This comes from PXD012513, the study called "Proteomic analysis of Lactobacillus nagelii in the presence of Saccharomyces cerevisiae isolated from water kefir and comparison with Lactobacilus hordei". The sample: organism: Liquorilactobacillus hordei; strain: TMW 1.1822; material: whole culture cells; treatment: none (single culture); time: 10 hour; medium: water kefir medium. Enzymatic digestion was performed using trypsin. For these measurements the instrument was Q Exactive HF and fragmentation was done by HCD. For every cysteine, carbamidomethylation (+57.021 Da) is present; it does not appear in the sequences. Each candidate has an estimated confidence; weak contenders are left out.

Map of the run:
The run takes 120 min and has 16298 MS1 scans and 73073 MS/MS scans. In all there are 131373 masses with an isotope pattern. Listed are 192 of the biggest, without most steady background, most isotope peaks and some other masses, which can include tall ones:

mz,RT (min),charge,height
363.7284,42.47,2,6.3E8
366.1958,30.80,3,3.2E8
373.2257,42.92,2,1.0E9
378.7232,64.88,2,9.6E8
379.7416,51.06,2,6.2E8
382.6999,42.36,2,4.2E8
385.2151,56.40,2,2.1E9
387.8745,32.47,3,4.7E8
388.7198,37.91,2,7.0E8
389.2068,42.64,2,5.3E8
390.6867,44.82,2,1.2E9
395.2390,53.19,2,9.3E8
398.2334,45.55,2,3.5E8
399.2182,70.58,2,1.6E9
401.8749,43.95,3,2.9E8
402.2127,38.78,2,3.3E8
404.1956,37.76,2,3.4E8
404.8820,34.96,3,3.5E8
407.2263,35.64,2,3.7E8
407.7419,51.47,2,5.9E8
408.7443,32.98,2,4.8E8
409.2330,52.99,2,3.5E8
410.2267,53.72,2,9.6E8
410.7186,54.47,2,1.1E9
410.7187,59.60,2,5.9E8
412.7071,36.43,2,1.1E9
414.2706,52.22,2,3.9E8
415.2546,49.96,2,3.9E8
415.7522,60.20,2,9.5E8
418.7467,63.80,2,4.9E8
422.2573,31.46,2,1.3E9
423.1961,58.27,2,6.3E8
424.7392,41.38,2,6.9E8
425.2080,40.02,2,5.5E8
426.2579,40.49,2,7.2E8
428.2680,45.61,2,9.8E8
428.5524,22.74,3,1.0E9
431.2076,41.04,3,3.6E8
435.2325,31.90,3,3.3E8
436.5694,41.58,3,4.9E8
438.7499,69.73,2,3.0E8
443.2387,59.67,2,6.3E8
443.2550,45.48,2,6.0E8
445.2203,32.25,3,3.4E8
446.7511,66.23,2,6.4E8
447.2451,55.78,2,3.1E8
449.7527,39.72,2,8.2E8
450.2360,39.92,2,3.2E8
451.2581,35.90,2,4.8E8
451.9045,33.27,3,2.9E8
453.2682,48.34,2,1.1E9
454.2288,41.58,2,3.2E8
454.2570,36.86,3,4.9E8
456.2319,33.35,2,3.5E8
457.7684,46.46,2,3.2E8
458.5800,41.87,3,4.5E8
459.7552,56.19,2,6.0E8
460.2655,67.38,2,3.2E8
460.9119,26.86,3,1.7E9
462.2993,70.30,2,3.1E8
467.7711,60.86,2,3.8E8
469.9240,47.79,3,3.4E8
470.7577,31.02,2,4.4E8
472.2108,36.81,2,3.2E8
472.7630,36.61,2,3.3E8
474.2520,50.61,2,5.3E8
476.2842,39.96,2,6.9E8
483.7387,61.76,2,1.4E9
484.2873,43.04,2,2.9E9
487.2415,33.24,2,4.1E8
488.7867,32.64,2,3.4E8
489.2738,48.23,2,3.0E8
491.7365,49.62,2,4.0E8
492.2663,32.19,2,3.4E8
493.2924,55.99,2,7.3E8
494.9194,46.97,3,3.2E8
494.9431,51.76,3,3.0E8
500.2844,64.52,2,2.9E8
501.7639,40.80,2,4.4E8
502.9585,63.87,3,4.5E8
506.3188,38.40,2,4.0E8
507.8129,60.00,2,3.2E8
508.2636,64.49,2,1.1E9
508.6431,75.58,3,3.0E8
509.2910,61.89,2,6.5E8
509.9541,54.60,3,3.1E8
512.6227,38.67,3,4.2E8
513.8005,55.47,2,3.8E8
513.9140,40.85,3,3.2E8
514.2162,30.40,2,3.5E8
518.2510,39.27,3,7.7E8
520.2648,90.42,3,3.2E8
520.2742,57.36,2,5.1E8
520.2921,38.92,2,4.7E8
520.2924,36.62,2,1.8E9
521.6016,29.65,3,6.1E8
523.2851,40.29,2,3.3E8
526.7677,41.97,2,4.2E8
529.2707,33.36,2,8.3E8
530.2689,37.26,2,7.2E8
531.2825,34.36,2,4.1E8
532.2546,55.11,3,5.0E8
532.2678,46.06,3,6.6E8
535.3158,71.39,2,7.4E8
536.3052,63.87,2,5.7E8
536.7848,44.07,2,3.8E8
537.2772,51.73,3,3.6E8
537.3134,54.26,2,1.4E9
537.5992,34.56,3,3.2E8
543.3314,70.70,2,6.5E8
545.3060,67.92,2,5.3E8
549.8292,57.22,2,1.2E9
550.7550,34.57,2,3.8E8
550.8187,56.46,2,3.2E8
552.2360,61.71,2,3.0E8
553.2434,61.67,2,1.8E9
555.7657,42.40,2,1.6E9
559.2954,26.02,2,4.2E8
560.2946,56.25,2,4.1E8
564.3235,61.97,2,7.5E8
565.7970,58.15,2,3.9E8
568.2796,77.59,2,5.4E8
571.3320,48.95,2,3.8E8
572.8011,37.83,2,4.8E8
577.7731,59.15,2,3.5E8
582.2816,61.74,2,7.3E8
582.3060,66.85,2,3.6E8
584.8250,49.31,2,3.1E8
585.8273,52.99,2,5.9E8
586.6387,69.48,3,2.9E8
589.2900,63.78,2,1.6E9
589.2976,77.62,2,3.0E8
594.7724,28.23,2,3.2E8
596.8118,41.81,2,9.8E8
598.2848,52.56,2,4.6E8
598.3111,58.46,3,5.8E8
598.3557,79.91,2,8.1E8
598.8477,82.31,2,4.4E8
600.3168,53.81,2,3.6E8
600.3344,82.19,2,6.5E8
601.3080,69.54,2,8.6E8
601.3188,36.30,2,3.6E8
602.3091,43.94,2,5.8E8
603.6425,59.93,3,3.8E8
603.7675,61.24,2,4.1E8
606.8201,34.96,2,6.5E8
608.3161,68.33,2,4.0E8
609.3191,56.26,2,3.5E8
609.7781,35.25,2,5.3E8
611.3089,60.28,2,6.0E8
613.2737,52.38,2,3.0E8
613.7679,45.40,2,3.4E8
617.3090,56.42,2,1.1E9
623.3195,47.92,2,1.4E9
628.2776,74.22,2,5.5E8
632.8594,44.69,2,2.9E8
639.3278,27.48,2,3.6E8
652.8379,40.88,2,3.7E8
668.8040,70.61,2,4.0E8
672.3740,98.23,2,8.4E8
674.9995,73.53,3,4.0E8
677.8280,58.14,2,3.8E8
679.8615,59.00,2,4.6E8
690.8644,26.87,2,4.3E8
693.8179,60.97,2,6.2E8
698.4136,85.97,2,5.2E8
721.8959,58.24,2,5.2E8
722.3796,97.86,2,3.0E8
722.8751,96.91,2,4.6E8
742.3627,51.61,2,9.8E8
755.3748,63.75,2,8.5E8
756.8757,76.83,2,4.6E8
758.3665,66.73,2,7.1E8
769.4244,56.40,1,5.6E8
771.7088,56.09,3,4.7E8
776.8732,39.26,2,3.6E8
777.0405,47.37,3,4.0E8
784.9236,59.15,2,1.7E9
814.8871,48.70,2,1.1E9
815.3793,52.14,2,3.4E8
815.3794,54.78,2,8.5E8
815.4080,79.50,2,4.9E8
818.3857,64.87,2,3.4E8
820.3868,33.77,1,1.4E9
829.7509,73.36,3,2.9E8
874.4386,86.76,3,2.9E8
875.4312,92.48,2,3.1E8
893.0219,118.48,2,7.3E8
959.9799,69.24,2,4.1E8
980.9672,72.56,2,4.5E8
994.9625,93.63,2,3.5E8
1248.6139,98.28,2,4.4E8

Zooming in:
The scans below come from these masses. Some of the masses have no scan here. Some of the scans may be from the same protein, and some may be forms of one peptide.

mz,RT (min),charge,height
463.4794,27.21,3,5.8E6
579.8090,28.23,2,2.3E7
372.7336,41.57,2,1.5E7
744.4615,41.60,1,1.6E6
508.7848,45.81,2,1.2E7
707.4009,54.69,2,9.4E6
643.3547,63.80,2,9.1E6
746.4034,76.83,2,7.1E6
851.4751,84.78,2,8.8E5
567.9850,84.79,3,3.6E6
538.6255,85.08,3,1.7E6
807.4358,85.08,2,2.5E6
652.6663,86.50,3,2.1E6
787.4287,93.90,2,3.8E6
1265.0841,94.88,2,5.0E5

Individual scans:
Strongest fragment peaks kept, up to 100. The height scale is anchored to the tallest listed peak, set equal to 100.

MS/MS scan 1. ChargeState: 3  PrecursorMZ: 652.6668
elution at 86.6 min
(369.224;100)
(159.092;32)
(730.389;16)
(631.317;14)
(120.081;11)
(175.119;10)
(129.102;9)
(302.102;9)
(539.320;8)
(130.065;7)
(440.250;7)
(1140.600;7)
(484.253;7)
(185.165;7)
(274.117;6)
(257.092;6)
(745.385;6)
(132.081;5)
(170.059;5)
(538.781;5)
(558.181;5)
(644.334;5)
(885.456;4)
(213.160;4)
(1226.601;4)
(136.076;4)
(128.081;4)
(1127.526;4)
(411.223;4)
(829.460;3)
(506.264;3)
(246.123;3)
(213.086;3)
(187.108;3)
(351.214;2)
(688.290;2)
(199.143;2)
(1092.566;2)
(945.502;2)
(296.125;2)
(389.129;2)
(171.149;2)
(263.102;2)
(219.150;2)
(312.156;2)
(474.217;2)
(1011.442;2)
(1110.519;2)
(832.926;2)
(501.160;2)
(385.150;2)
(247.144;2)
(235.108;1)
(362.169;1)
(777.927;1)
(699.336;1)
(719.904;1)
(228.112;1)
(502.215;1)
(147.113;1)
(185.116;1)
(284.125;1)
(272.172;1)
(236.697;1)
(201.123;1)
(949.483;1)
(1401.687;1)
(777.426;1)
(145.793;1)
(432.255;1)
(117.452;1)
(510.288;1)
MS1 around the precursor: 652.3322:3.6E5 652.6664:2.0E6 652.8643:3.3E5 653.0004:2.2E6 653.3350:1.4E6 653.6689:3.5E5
Putative peptide: WSEDGIKPDVVVFDPPR (confidence 99%)
Fragment matches: 175.119 = y1, 272.172 = y2, 369.224 = y3, 185.116 = y3++, 484.253 = y4, 631.317 = y5, 730.389 = y6, 829.460 = y7, 1140.600 = y10, 719.904 = y13++, 777.426 = y14++, 885.456 = y16++, 274.117 = b2, 688.290 = b6, 1127.526 = b10, 1226.601 = b11, 351.214 = y3-H2O, 832.926 = y15-H2O++, 385.150 = b3-H2O, 1011.442 = b9-NH3, 1110.519 = b10-NH3, 246.123 = a2, 171.149 = internal-VV-CO, 199.143 = internal-VV, 213.086 = internal-PD, 219.150 = internal-VF-CO, 235.108 = internal-FD-CO, 247.144 = internal-VF, 263.102 = internal-FD, 312.156 = internal-PDV, 362.169 = internal-VFD, 389.129 = internal-SEDG, 411.223 = internal-PDVV, 440.250 = internal-KPDV, 510.288 = internal-PDVVV, 120.081 = immonium F, 159.092 = immonium W, 777.927 = y14++ isotope

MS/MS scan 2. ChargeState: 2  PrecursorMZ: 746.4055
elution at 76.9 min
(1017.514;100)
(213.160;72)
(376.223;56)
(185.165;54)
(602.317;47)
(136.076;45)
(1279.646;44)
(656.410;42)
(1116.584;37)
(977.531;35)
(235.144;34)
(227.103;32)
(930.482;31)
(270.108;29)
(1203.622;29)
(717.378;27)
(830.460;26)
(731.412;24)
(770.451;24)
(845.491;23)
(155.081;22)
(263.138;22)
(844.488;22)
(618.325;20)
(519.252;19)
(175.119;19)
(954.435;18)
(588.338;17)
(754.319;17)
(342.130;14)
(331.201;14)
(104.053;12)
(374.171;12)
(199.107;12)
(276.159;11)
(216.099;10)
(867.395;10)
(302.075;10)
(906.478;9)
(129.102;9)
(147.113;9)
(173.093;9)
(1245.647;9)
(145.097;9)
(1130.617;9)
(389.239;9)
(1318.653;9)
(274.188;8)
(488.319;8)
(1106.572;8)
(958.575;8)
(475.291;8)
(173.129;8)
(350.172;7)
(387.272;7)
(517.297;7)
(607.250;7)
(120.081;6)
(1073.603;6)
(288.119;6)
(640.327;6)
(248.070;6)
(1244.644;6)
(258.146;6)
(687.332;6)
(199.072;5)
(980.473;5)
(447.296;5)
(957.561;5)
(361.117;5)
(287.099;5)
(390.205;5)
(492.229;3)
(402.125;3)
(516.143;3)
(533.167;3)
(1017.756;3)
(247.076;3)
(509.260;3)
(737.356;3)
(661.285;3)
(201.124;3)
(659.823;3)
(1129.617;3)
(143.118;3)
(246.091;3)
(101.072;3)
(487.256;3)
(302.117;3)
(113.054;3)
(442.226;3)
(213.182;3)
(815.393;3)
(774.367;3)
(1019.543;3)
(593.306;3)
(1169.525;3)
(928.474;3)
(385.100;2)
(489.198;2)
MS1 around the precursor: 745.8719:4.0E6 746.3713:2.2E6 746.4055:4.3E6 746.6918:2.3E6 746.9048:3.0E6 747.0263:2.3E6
Putative peptide: IVYVSCNPATLVR (confidence 99%)
Fragment matches: 175.119 = y1, 274.188 = y2, 387.272 = y3, 488.319 = y4, 656.410 = y6, 770.451 = y7, 930.482 = y8, 1017.514 = y9, 509.260 = y9++, 1116.584 = y10, 1279.646 = y11, 640.327 = y11++, 213.160 = b2, 376.223 = b3, 475.291 = b4, 185.165 = a2, 447.296 = a4, 350.172 = internal-YVS, 136.076 = immonium Y
Another precursor seems to contribute: ATDPEFLEAQIEK (2+, m/z 745.87): 147.113 = y1, 173.093 = b2, 288.119 = b3, 389.239 = y3, 517.297 = y4, 588.338 = y5, 661.285 = b6, 717.378 = y6, 774.367 = b7, 830.460 = y7, 977.531 = y8, 1106.572 = y9, 1203.622 = y10, 1318.653 = y11

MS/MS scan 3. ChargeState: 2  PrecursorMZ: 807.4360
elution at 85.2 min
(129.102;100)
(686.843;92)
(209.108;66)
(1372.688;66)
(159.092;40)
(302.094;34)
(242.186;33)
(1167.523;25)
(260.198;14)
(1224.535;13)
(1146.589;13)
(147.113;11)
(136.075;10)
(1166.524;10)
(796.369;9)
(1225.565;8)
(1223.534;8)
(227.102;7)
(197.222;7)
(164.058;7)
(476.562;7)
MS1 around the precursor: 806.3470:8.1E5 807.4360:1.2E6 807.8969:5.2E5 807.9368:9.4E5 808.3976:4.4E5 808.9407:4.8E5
Putative peptide: KIPESDEVVDEILK (confidence 90%)
Fragment matches: 147.113 = y1, 260.198 = y2, 1146.589 = y10, 1372.688 = y12, 686.843 = y12++, 242.186 = b2, 129.102 = y1-H2O

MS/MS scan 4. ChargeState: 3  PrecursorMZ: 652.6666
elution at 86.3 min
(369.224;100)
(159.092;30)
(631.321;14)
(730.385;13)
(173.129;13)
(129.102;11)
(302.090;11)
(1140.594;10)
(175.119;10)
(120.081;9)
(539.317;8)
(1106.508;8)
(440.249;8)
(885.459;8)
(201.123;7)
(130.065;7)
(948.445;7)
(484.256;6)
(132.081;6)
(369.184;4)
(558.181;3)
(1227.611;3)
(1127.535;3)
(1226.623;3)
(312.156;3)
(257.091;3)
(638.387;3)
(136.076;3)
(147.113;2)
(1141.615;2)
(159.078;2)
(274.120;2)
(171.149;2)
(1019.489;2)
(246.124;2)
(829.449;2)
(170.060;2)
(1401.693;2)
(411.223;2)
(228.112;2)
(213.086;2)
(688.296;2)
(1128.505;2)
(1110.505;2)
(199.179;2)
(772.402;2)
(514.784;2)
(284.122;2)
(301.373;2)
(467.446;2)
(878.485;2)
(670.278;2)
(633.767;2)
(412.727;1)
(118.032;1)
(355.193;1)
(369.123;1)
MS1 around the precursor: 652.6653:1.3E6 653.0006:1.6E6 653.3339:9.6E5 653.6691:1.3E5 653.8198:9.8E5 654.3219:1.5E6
Same precursor as scan 1 and at about the same time. Shared peaks include that scan's y1, y3, y4, y5, y6, y7, y10 and y16++.
Putative peptide: WSEDGIKPDVVVFDPPR (confidence 99%)
Fragment matches: 175.119 = y1, 369.224 = y3, 484.256 = y4, 631.321 = y5, 730.385 = y6, 829.449 = y7, 1140.594 = y10, 885.459 = y16++, 274.120 = b2, 688.296 = b6, 1127.535 = b10, 1226.623 = b11, 670.278 = b6-H2O, 1110.505 = b10-NH3, 246.124 = a2, 213.086 = internal-PD, 312.156 = internal-PDV, 411.223 = internal-PDVV, 440.249 = internal-KPDV, 120.081 = immonium F, 159.092 = immonium W

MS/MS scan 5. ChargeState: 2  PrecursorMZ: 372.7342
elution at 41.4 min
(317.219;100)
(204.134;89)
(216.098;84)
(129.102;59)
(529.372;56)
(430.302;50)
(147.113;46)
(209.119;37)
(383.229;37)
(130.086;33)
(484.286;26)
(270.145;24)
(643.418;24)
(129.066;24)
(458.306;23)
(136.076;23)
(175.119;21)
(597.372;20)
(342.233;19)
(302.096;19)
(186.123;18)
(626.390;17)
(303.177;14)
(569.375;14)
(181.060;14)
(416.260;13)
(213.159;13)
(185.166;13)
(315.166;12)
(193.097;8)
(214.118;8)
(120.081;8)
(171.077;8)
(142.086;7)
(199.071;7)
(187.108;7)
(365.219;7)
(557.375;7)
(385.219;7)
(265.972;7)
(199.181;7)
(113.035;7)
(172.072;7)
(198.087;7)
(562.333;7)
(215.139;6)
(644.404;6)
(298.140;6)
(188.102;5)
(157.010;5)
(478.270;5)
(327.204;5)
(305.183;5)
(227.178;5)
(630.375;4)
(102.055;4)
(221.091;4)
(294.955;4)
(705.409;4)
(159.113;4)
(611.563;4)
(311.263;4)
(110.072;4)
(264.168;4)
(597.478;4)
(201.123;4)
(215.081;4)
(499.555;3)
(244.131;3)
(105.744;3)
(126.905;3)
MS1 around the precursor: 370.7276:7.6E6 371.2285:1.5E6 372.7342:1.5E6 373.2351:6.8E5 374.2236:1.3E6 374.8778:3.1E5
Putative peptide: TNVILGK (confidence 99%)
Fragment matches: 147.113 = y1, 204.134 = y2, 317.219 = y3, 430.302 = y4, 529.372 = y5, 643.418 = y6, 216.098 = b2, 315.166 = b3, 129.102 = y1-H2O, 130.086 = y1-NH3, 186.123 = y2-H2O, 187.108 = y2-NH3, 626.390 = y6-NH3, 198.087 = b2-H2O, 199.071 = b2-NH3, 298.140 = b3-NH3, 188.102 = a2, 185.166 = internal-VI-CO, 199.181 = internal-IL-CO, 213.159 = internal-VI, 214.118 = internal-NV, 227.178 = internal-IL, 327.204 = internal-NVI

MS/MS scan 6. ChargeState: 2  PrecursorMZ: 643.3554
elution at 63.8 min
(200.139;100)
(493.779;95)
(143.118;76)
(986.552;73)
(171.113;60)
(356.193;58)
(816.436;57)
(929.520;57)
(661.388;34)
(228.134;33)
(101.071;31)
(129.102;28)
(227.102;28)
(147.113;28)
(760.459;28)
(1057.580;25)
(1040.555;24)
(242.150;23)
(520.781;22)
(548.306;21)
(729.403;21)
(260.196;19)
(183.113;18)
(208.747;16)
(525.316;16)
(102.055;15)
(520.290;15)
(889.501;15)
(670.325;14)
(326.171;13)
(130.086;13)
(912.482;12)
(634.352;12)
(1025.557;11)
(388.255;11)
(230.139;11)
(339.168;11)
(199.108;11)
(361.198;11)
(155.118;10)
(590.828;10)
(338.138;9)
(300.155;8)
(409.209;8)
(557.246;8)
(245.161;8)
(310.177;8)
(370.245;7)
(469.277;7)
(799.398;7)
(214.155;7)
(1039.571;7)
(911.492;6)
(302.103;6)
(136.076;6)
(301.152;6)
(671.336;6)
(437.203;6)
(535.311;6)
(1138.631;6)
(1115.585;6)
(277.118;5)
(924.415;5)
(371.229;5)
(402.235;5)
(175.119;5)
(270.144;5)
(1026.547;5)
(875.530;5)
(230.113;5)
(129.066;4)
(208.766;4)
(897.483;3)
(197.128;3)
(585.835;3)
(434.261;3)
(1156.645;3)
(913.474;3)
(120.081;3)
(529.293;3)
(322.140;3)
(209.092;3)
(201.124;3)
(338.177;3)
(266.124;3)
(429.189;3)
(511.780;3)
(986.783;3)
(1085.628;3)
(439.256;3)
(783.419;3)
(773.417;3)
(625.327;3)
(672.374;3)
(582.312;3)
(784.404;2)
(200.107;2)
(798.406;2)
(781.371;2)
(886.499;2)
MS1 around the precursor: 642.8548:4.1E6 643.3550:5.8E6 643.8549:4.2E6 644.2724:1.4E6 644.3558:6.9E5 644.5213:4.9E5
Putative peptide: GLEPEVINSTVK (confidence 99%)
Fragment matches: 147.113 = y1, 434.261 = y4, 548.306 = y5, 661.388 = y6, 760.459 = y7, 889.501 = y8, 986.552 = y9, 493.779 = y9++, 171.113 = b2, 300.155 = b3, 129.102 = y1-H2O, 130.086 = y1-NH3, 143.118 = a2, 634.352 = precursor-H2O++, 326.171 = internal-PEV, 439.256 = internal-PEVI, 102.055 = immonium E
Another precursor seems to contribute: NLQLSGFHQLK (2+, m/z 642.86): 228.134 = b2, 260.196 = y2, 356.193 = b3, 388.255 = y3, 469.277 = b4, 525.316 = y4, 729.403 = y6, 816.436 = y7, 929.520 = y8, 1057.580 = y9

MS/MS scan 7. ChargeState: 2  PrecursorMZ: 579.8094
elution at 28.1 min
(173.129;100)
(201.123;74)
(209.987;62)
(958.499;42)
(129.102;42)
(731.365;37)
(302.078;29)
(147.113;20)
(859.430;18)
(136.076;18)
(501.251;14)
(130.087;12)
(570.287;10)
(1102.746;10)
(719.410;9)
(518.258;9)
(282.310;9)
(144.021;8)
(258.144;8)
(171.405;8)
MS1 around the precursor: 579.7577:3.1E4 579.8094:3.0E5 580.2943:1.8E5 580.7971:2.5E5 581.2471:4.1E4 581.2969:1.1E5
Putative peptide: TVVQNVNQEK (confidence 99%)
Fragment matches: 147.113 = y1, 518.258 = y4, 731.365 = y6, 859.430 = y7, 958.499 = y8, 201.123 = b2, 129.102 = y1-H2O, 130.087 = y1-NH3, 258.144 = y2-H2O, 173.129 = a2

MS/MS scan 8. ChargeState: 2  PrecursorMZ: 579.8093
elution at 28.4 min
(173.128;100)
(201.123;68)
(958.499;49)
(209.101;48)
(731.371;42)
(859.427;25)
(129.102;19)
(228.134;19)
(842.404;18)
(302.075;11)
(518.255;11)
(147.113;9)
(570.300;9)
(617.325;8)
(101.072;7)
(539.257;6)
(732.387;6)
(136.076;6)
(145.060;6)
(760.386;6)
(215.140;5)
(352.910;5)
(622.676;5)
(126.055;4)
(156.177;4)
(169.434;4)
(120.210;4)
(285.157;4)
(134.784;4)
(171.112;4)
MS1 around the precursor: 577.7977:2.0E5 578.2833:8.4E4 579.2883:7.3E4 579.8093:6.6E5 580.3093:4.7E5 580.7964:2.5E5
Same precursor as scan 7 and at about the same time. Recurring here: that scan's b2, y1, y4, y6, y7 and y8.
Putative peptide: TVVQNVNQEK (confidence 99%)
Fragment matches: 147.113 = y1, 518.255 = y4, 617.325 = y5, 731.371 = y6, 859.427 = y7, 958.499 = y8, 201.123 = b2, 129.102 = y1-H2O, 842.404 = y7-NH3, 173.128 = a2, 228.134 = internal-VQ, 101.072 = immonium Q

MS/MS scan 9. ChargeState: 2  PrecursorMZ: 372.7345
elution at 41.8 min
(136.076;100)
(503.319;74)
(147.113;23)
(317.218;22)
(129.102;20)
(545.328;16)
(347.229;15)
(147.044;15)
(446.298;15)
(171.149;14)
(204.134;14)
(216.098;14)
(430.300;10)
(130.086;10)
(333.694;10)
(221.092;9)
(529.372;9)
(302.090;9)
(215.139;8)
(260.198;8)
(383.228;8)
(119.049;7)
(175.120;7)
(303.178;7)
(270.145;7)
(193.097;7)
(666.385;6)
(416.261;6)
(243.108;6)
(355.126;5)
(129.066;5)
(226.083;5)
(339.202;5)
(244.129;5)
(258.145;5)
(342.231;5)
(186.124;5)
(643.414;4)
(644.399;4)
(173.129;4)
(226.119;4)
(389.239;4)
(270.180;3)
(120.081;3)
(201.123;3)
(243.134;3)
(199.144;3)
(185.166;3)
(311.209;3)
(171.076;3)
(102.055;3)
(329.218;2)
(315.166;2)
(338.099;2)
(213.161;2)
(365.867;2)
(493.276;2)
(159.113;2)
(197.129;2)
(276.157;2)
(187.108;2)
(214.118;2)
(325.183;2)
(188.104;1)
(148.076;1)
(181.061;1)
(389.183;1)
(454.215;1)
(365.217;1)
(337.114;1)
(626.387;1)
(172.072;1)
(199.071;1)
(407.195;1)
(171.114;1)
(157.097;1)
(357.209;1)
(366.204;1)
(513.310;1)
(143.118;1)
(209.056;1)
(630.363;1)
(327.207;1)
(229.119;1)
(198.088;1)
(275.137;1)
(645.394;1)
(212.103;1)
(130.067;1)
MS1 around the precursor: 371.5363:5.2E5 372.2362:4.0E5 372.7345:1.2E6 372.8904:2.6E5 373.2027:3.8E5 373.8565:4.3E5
Same precursor as scan 5 and at about the same time. The peaks in common include scan 5's b2, b3, y1, y2, y3, y4, y5 and y6.
Putative peptide: TNVILGK (confidence 99%)
Fragment matches: 147.113 = y1, 204.134 = y2, 317.218 = y3, 430.300 = y4, 529.372 = y5, 643.414 = y6, 216.098 = b2, 315.166 = b3, 129.102 = y1-H2O, 130.086 = y1-NH3, 186.124 = y2-H2O, 187.108 = y2-NH3, 626.387 = y6-NH3, 198.088 = b2-H2O, 199.071 = b2-NH3, 188.104 = a2

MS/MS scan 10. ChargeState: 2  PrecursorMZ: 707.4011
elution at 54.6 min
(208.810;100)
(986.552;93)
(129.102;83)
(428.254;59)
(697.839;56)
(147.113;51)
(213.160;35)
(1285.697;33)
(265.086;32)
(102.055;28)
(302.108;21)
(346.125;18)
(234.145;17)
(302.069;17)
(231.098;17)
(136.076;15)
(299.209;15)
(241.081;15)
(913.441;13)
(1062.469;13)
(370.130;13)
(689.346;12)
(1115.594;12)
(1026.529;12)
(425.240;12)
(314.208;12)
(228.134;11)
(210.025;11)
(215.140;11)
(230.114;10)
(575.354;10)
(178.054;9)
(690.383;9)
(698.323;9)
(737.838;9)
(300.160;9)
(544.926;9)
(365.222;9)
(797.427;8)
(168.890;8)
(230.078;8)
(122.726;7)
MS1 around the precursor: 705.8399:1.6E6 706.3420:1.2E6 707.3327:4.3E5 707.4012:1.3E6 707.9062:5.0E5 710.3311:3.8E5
Compared with scan 6, the neutral mass is about 128.09 Da heavier. Recurring here: scan 6's y1 and y9. Shifted by that mass: that scan's b2 to 299.209 (b3 here), b3 to 428.254 (b4 here).
Putative peptide: KGLEPEVINSTVK (confidence 90%)
Fragment matches: 147.113 = y1, 986.552 = y9, 1115.594 = y10, 1285.697 = y12, 299.209 = b3, 428.254 = b4, 129.102 = y1-H2O, 425.240 = b8-NH3++, 102.055 = immonium E

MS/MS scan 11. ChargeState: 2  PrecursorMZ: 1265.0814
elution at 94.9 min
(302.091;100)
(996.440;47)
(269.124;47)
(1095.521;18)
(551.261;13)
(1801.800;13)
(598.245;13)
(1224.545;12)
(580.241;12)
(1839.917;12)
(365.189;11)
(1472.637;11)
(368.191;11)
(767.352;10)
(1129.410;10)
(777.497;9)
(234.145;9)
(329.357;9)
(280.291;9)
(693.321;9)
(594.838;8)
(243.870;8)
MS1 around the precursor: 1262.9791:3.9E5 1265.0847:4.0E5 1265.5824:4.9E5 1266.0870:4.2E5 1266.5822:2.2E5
Putative peptide: NATVNDINNTTFEVGTASEWMSK (confidence 90%)
Fragment matches: 234.145 = y2, 365.189 = y3, 551.261 = y4, 767.352 = y6, 996.440 = y9, 1095.521 = y10, 1224.545 = y11, 1801.800 = y16, 269.124 = b3-H2O, 368.191 = b4-H2O, 598.245 = b6-NH3

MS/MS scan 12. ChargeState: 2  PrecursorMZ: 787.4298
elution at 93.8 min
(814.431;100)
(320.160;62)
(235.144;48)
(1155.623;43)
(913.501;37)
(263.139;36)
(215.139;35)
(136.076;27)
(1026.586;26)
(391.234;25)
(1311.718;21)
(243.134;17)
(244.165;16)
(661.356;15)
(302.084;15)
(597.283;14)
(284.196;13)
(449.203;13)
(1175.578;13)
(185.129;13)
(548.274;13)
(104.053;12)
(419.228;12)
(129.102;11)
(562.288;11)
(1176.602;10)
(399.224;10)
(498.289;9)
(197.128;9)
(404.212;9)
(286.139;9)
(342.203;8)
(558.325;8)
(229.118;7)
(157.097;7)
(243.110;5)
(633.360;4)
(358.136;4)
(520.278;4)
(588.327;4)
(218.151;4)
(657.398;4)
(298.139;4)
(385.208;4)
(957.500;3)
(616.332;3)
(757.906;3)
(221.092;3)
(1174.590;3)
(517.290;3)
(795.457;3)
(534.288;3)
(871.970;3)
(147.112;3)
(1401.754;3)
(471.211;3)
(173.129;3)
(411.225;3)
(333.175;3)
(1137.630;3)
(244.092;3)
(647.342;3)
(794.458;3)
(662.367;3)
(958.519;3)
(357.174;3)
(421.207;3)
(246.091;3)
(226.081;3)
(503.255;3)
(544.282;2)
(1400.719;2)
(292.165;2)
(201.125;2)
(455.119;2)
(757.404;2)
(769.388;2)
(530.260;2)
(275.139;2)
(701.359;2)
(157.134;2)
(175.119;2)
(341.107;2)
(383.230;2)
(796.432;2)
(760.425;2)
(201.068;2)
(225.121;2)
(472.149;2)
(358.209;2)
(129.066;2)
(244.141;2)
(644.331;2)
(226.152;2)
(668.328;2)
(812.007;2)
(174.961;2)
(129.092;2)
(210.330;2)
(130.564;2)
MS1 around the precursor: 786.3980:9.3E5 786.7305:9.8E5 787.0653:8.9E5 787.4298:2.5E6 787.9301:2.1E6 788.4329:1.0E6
Putative peptide: VYGVEIVPEAIADAK (confidence 99%)
Fragment matches: 147.112 = y1, 218.151 = y2, 333.175 = y3, 404.212 = y4, 517.290 = y5, 588.327 = y6, 814.431 = y8, 913.501 = y9, 1026.586 = y10, 1155.623 = y11, 1311.718 = y13, 263.139 = b2, 320.160 = b3, 419.228 = b4, 548.274 = b5, 661.356 = b6, 760.425 = b7, 129.102 = y1-H2O, 201.125 = y2-NH3, 796.432 = y8-H2O, 1137.630 = y11-H2O, 530.260 = b5-H2O, 235.144 = a2, 292.165 = a3, 391.234 = a4, 520.278 = a5, 633.360 = a6, 157.097 = internal-GV, 157.134 = internal-AI-CO, 185.129 = internal-AI, 197.128 = internal-VP, 215.139 = internal-EI-CO, 221.092 = internal-YG, 225.121 = internal-EI-H2O, 229.118 = internal-VE, 243.134 = internal-EI, 286.139 = internal-GVE, 298.139 = internal-PEA, 342.203 = internal-VEI, 385.208 = internal-EAIA, 399.224 = internal-GVEI, 411.225 = internal-PEAI, 449.203 = internal-YGVE, 597.283 = internal-PEAIAD, 136.076 = immonium Y

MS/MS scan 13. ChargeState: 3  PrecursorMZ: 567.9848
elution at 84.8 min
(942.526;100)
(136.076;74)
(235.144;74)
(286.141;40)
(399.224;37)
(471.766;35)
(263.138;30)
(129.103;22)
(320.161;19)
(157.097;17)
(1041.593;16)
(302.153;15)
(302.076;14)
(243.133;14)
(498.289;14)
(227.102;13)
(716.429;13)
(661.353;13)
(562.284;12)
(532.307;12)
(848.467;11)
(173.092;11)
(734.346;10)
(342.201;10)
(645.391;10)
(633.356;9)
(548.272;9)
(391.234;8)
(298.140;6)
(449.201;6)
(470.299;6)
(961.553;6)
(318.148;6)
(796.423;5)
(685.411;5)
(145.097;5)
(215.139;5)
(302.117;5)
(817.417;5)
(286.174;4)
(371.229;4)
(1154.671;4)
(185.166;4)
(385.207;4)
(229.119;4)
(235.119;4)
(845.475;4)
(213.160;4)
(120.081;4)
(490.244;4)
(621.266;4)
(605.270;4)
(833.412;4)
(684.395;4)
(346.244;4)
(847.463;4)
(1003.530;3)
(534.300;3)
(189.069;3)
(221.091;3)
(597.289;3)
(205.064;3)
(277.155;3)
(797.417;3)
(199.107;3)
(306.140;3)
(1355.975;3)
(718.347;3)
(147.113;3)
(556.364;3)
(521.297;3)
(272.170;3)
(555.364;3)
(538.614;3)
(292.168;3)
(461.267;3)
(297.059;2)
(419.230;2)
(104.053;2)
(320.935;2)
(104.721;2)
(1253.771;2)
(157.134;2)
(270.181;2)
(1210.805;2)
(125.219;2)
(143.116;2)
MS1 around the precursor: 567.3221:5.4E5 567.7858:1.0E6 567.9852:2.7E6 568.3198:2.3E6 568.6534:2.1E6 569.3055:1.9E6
Relative to scan 12, this peptide measures about 128.09 Da heavier. The peaks in common include scan 12's b2, b3, b4, b5, b6 and y1. Shifted by that mass: that scan's y2 to 346.244 (y3 here), y3 to 461.267 (y4 here), y4 to 532.307 (y5 here), y5 to 645.391 (y6 here), y6 to 716.429 (y7 here).
Putative peptide: VYGVEIVPEAIADAKK (confidence 99%)
Fragment matches: 147.113 = y1, 346.244 = y3, 461.267 = y4, 532.307 = y5, 645.391 = y6, 716.429 = y7, 845.475 = y8, 942.526 = y9, 471.766 = y9++, 1041.593 = y10, 521.297 = y10++, 1154.671 = y11, 263.138 = b2, 320.161 = b3, 419.230 = b4, 548.272 = b5, 661.353 = b6, 129.103 = y1-H2O, 633.356 = y12-H2O++, 302.153 = b3-H2O, 235.144 = a2, 292.168 = a3, 391.234 = a4, 157.097 = internal-GV, 185.166 = internal-IV-CO, 199.107 = internal-PE-CO, 213.160 = internal-IV, 215.139 = internal-EI-CO, 221.091 = internal-YG, 227.102 = internal-PE, 229.119 = internal-VE, 243.133 = internal-EI, 286.141 = internal-GVE, 298.140 = internal-PEA, 342.201 = internal-VEI, 385.207 = internal-EAIA, 399.224 = internal-GVEI, 449.201 = internal-YGVE, 597.289 = internal-PEAIAD, 136.076 = immonium Y

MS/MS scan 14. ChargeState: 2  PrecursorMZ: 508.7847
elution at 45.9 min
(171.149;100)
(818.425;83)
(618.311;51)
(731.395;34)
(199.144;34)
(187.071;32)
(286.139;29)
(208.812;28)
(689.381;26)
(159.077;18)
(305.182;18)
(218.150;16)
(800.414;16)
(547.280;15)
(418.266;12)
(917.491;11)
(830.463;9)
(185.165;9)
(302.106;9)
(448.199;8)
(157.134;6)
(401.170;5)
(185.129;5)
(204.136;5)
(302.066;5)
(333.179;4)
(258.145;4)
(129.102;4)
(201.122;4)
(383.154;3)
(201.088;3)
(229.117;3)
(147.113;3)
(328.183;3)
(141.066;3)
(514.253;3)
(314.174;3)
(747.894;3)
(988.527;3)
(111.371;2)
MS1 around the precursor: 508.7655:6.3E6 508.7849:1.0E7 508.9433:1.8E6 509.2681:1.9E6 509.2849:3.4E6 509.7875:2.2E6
Putative peptide: VVEAAELTGK (confidence 99%)
Fragment matches: 147.113 = y1, 204.136 = y2, 305.182 = y3, 418.266 = y4, 689.381 = y7, 818.425 = y8, 917.491 = y9, 199.144 = b2, 328.183 = b3, 129.102 = y1-H2O, 800.414 = y8-H2O, 171.149 = a2, 141.066 = internal-TG-H2O, 159.077 = internal-TG, 201.088 = internal-EA, 201.122 = internal-VE-CO, 229.117 = internal-VE
Another precursor seems to contribute: GEVLAVDDAK (2+, m/z 508.77): 187.071 = b2, 218.150 = y2, 286.139 = b3, 333.179 = y3, 618.311 = y6, 731.395 = y7, 830.463 = y8

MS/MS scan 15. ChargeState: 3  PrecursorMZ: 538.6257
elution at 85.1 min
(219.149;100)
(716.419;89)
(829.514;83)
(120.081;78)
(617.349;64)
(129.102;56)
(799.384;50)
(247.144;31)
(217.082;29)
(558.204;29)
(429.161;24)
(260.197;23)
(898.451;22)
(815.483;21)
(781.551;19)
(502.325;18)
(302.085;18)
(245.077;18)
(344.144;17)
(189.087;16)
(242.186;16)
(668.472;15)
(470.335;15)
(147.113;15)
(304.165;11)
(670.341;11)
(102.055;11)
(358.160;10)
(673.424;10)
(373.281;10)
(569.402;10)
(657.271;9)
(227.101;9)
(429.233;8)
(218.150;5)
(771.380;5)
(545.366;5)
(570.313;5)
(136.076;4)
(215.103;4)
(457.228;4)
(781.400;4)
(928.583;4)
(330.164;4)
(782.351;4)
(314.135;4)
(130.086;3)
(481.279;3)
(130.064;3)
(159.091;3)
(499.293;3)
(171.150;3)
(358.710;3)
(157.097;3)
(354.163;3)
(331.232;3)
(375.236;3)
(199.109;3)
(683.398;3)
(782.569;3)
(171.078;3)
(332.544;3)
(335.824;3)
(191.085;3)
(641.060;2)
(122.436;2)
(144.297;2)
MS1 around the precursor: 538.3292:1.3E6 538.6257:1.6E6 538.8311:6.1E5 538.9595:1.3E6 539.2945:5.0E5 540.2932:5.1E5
The same neutral mass as scan 3, in a different charge state and at about the same time. Shared peaks include that scan's b2, y1 and y2.
Putative peptide: KIPESDEVVDEILK (confidence 99%)
Fragment matches: 147.113 = y1, 260.197 = y2, 373.281 = y3, 502.325 = y4, 617.349 = y5, 716.419 = y6, 358.710 = y6++, 815.483 = y7, 242.186 = b2, 670.341 = b6, 799.384 = b7, 898.451 = b8, 129.102 = y1-H2O, 130.086 = y1-NH3, 782.351 = b7-NH3, 314.135 = internal-PES, 344.144 = internal-DEV, 358.160 = internal-DEI, 429.161 = internal-PESD, 457.228 = internal-VDEI, 558.204 = internal-PESDE, 657.271 = internal-PESDEV, 102.055 = immonium E

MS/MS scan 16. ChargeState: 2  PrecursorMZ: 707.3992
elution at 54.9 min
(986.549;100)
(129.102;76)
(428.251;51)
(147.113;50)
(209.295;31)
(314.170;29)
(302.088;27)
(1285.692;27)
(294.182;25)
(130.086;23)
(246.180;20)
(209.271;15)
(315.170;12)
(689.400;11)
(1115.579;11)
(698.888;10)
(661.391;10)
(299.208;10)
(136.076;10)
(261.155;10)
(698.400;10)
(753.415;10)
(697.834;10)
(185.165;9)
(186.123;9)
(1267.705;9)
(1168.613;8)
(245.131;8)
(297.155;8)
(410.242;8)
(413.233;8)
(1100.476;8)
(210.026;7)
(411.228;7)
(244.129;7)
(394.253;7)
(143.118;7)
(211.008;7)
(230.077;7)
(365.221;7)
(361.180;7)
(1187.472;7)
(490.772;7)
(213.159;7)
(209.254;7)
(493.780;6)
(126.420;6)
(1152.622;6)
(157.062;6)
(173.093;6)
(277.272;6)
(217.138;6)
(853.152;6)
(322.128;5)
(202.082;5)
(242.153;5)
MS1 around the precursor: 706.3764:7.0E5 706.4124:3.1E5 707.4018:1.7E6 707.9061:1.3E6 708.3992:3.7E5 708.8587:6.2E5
Same precursor as scan 10 and at about the same time. The peaks in common include scan 10's b3, b4, y1, y9, y10 and y12.
Putative peptide: KGLEPEVINSTVK (confidence 99%)
Fragment matches: 147.113 = y1, 246.180 = y2, 661.391 = y6, 986.549 = y9, 493.780 = y9++, 1115.579 = y10, 1285.692 = y12, 186.123 = b2, 299.208 = b3, 428.251 = b4, 753.415 = b7, 490.772 = b9++, 1168.613 = b11, 1267.705 = b12, 129.102 = y1-H2O, 130.086 = y1-NH3, 410.242 = b4-H2O, 411.228 = b4-NH3, 698.400 = precursor-H2O++, 698.888 = precursor-NH3++, 185.165 = internal-VI-CO, 202.082 = internal-NS, 213.159 = internal-VI

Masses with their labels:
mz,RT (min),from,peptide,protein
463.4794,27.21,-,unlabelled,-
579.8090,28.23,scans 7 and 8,TVVQNVNQEK,23S rRNA (Uracil-5-)-methyltransferase RumA (A0A3Q8CC92)
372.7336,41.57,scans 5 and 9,TNVILGK,23S rRNA (Uracil-5-)-methyltransferase RumA (A0A3Q8CC92)
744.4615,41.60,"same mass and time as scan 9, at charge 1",TNVILGK,23S rRNA (Uracil-5-)-methyltransferase RumA (A0A3Q8CC92)
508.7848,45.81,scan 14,VVEAAELTGK,23S rRNA (Uracil-5-)-methyltransferase RumA (A0A3Q8CC92)
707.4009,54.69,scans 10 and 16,KGLEPEVINSTVK,23S rRNA (Uracil-5-)-methyltransferase RumA (A0A3Q8CC92)
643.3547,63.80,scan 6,GLEPEVINSTVK,23S rRNA (Uracil-5-)-methyltransferase RumA (A0A3Q8CC92)
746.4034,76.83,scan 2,IVYVSCNPATLVR,23S rRNA (Uracil-5-)-methyltransferase RumA (A0A3Q8CC92)
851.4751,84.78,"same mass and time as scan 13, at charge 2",VYGVEIVPEAIADAKK,23S rRNA (Uracil-5-)-methyltransferase RumA (A0A3Q8CC92)
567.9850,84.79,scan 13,VYGVEIVPEAIADAKK,23S rRNA (Uracil-5-)-methyltransferase RumA (A0A3Q8CC92)
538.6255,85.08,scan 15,KIPESDEVVDEILK,23S rRNA (Uracil-5-)-methyltransferase RumA (A0A3Q8CC92)
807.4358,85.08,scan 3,KIPESDEVVDEILK,23S rRNA (Uracil-5-)-methyltransferase RumA (A0A3Q8CC92)
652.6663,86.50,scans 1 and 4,WSEDGIKPDVVVFDPPR,23S rRNA (Uracil-5-)-methyltransferase RumA (A0A3Q8CC92)
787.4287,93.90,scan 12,VYGVEIVPEAIADAK,23S rRNA (Uracil-5-)-methyltransferase RumA (A0A3Q8CC92)
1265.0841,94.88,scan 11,NATVNDINNTTFEVGTASEWMSK,23S rRNA (Uracil-5-)-methyltransferase RumA (A0A3Q8CC92)

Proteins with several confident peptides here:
- Scans 1, 2, 3, 4, 5, 6, 7, 8, 9, 10, 11, 12, 13, 14, 15 and 16: 11 peptides of 23S rRNA (Uracil-5-)-methyltransferase RumA (BSQ49_01930, A0A3Q8CC92, Liquorilactobacillus hordei). These scans cover residues 221-234, 241-257, 299-308, 332-400 and 406-418 of its 458 residues.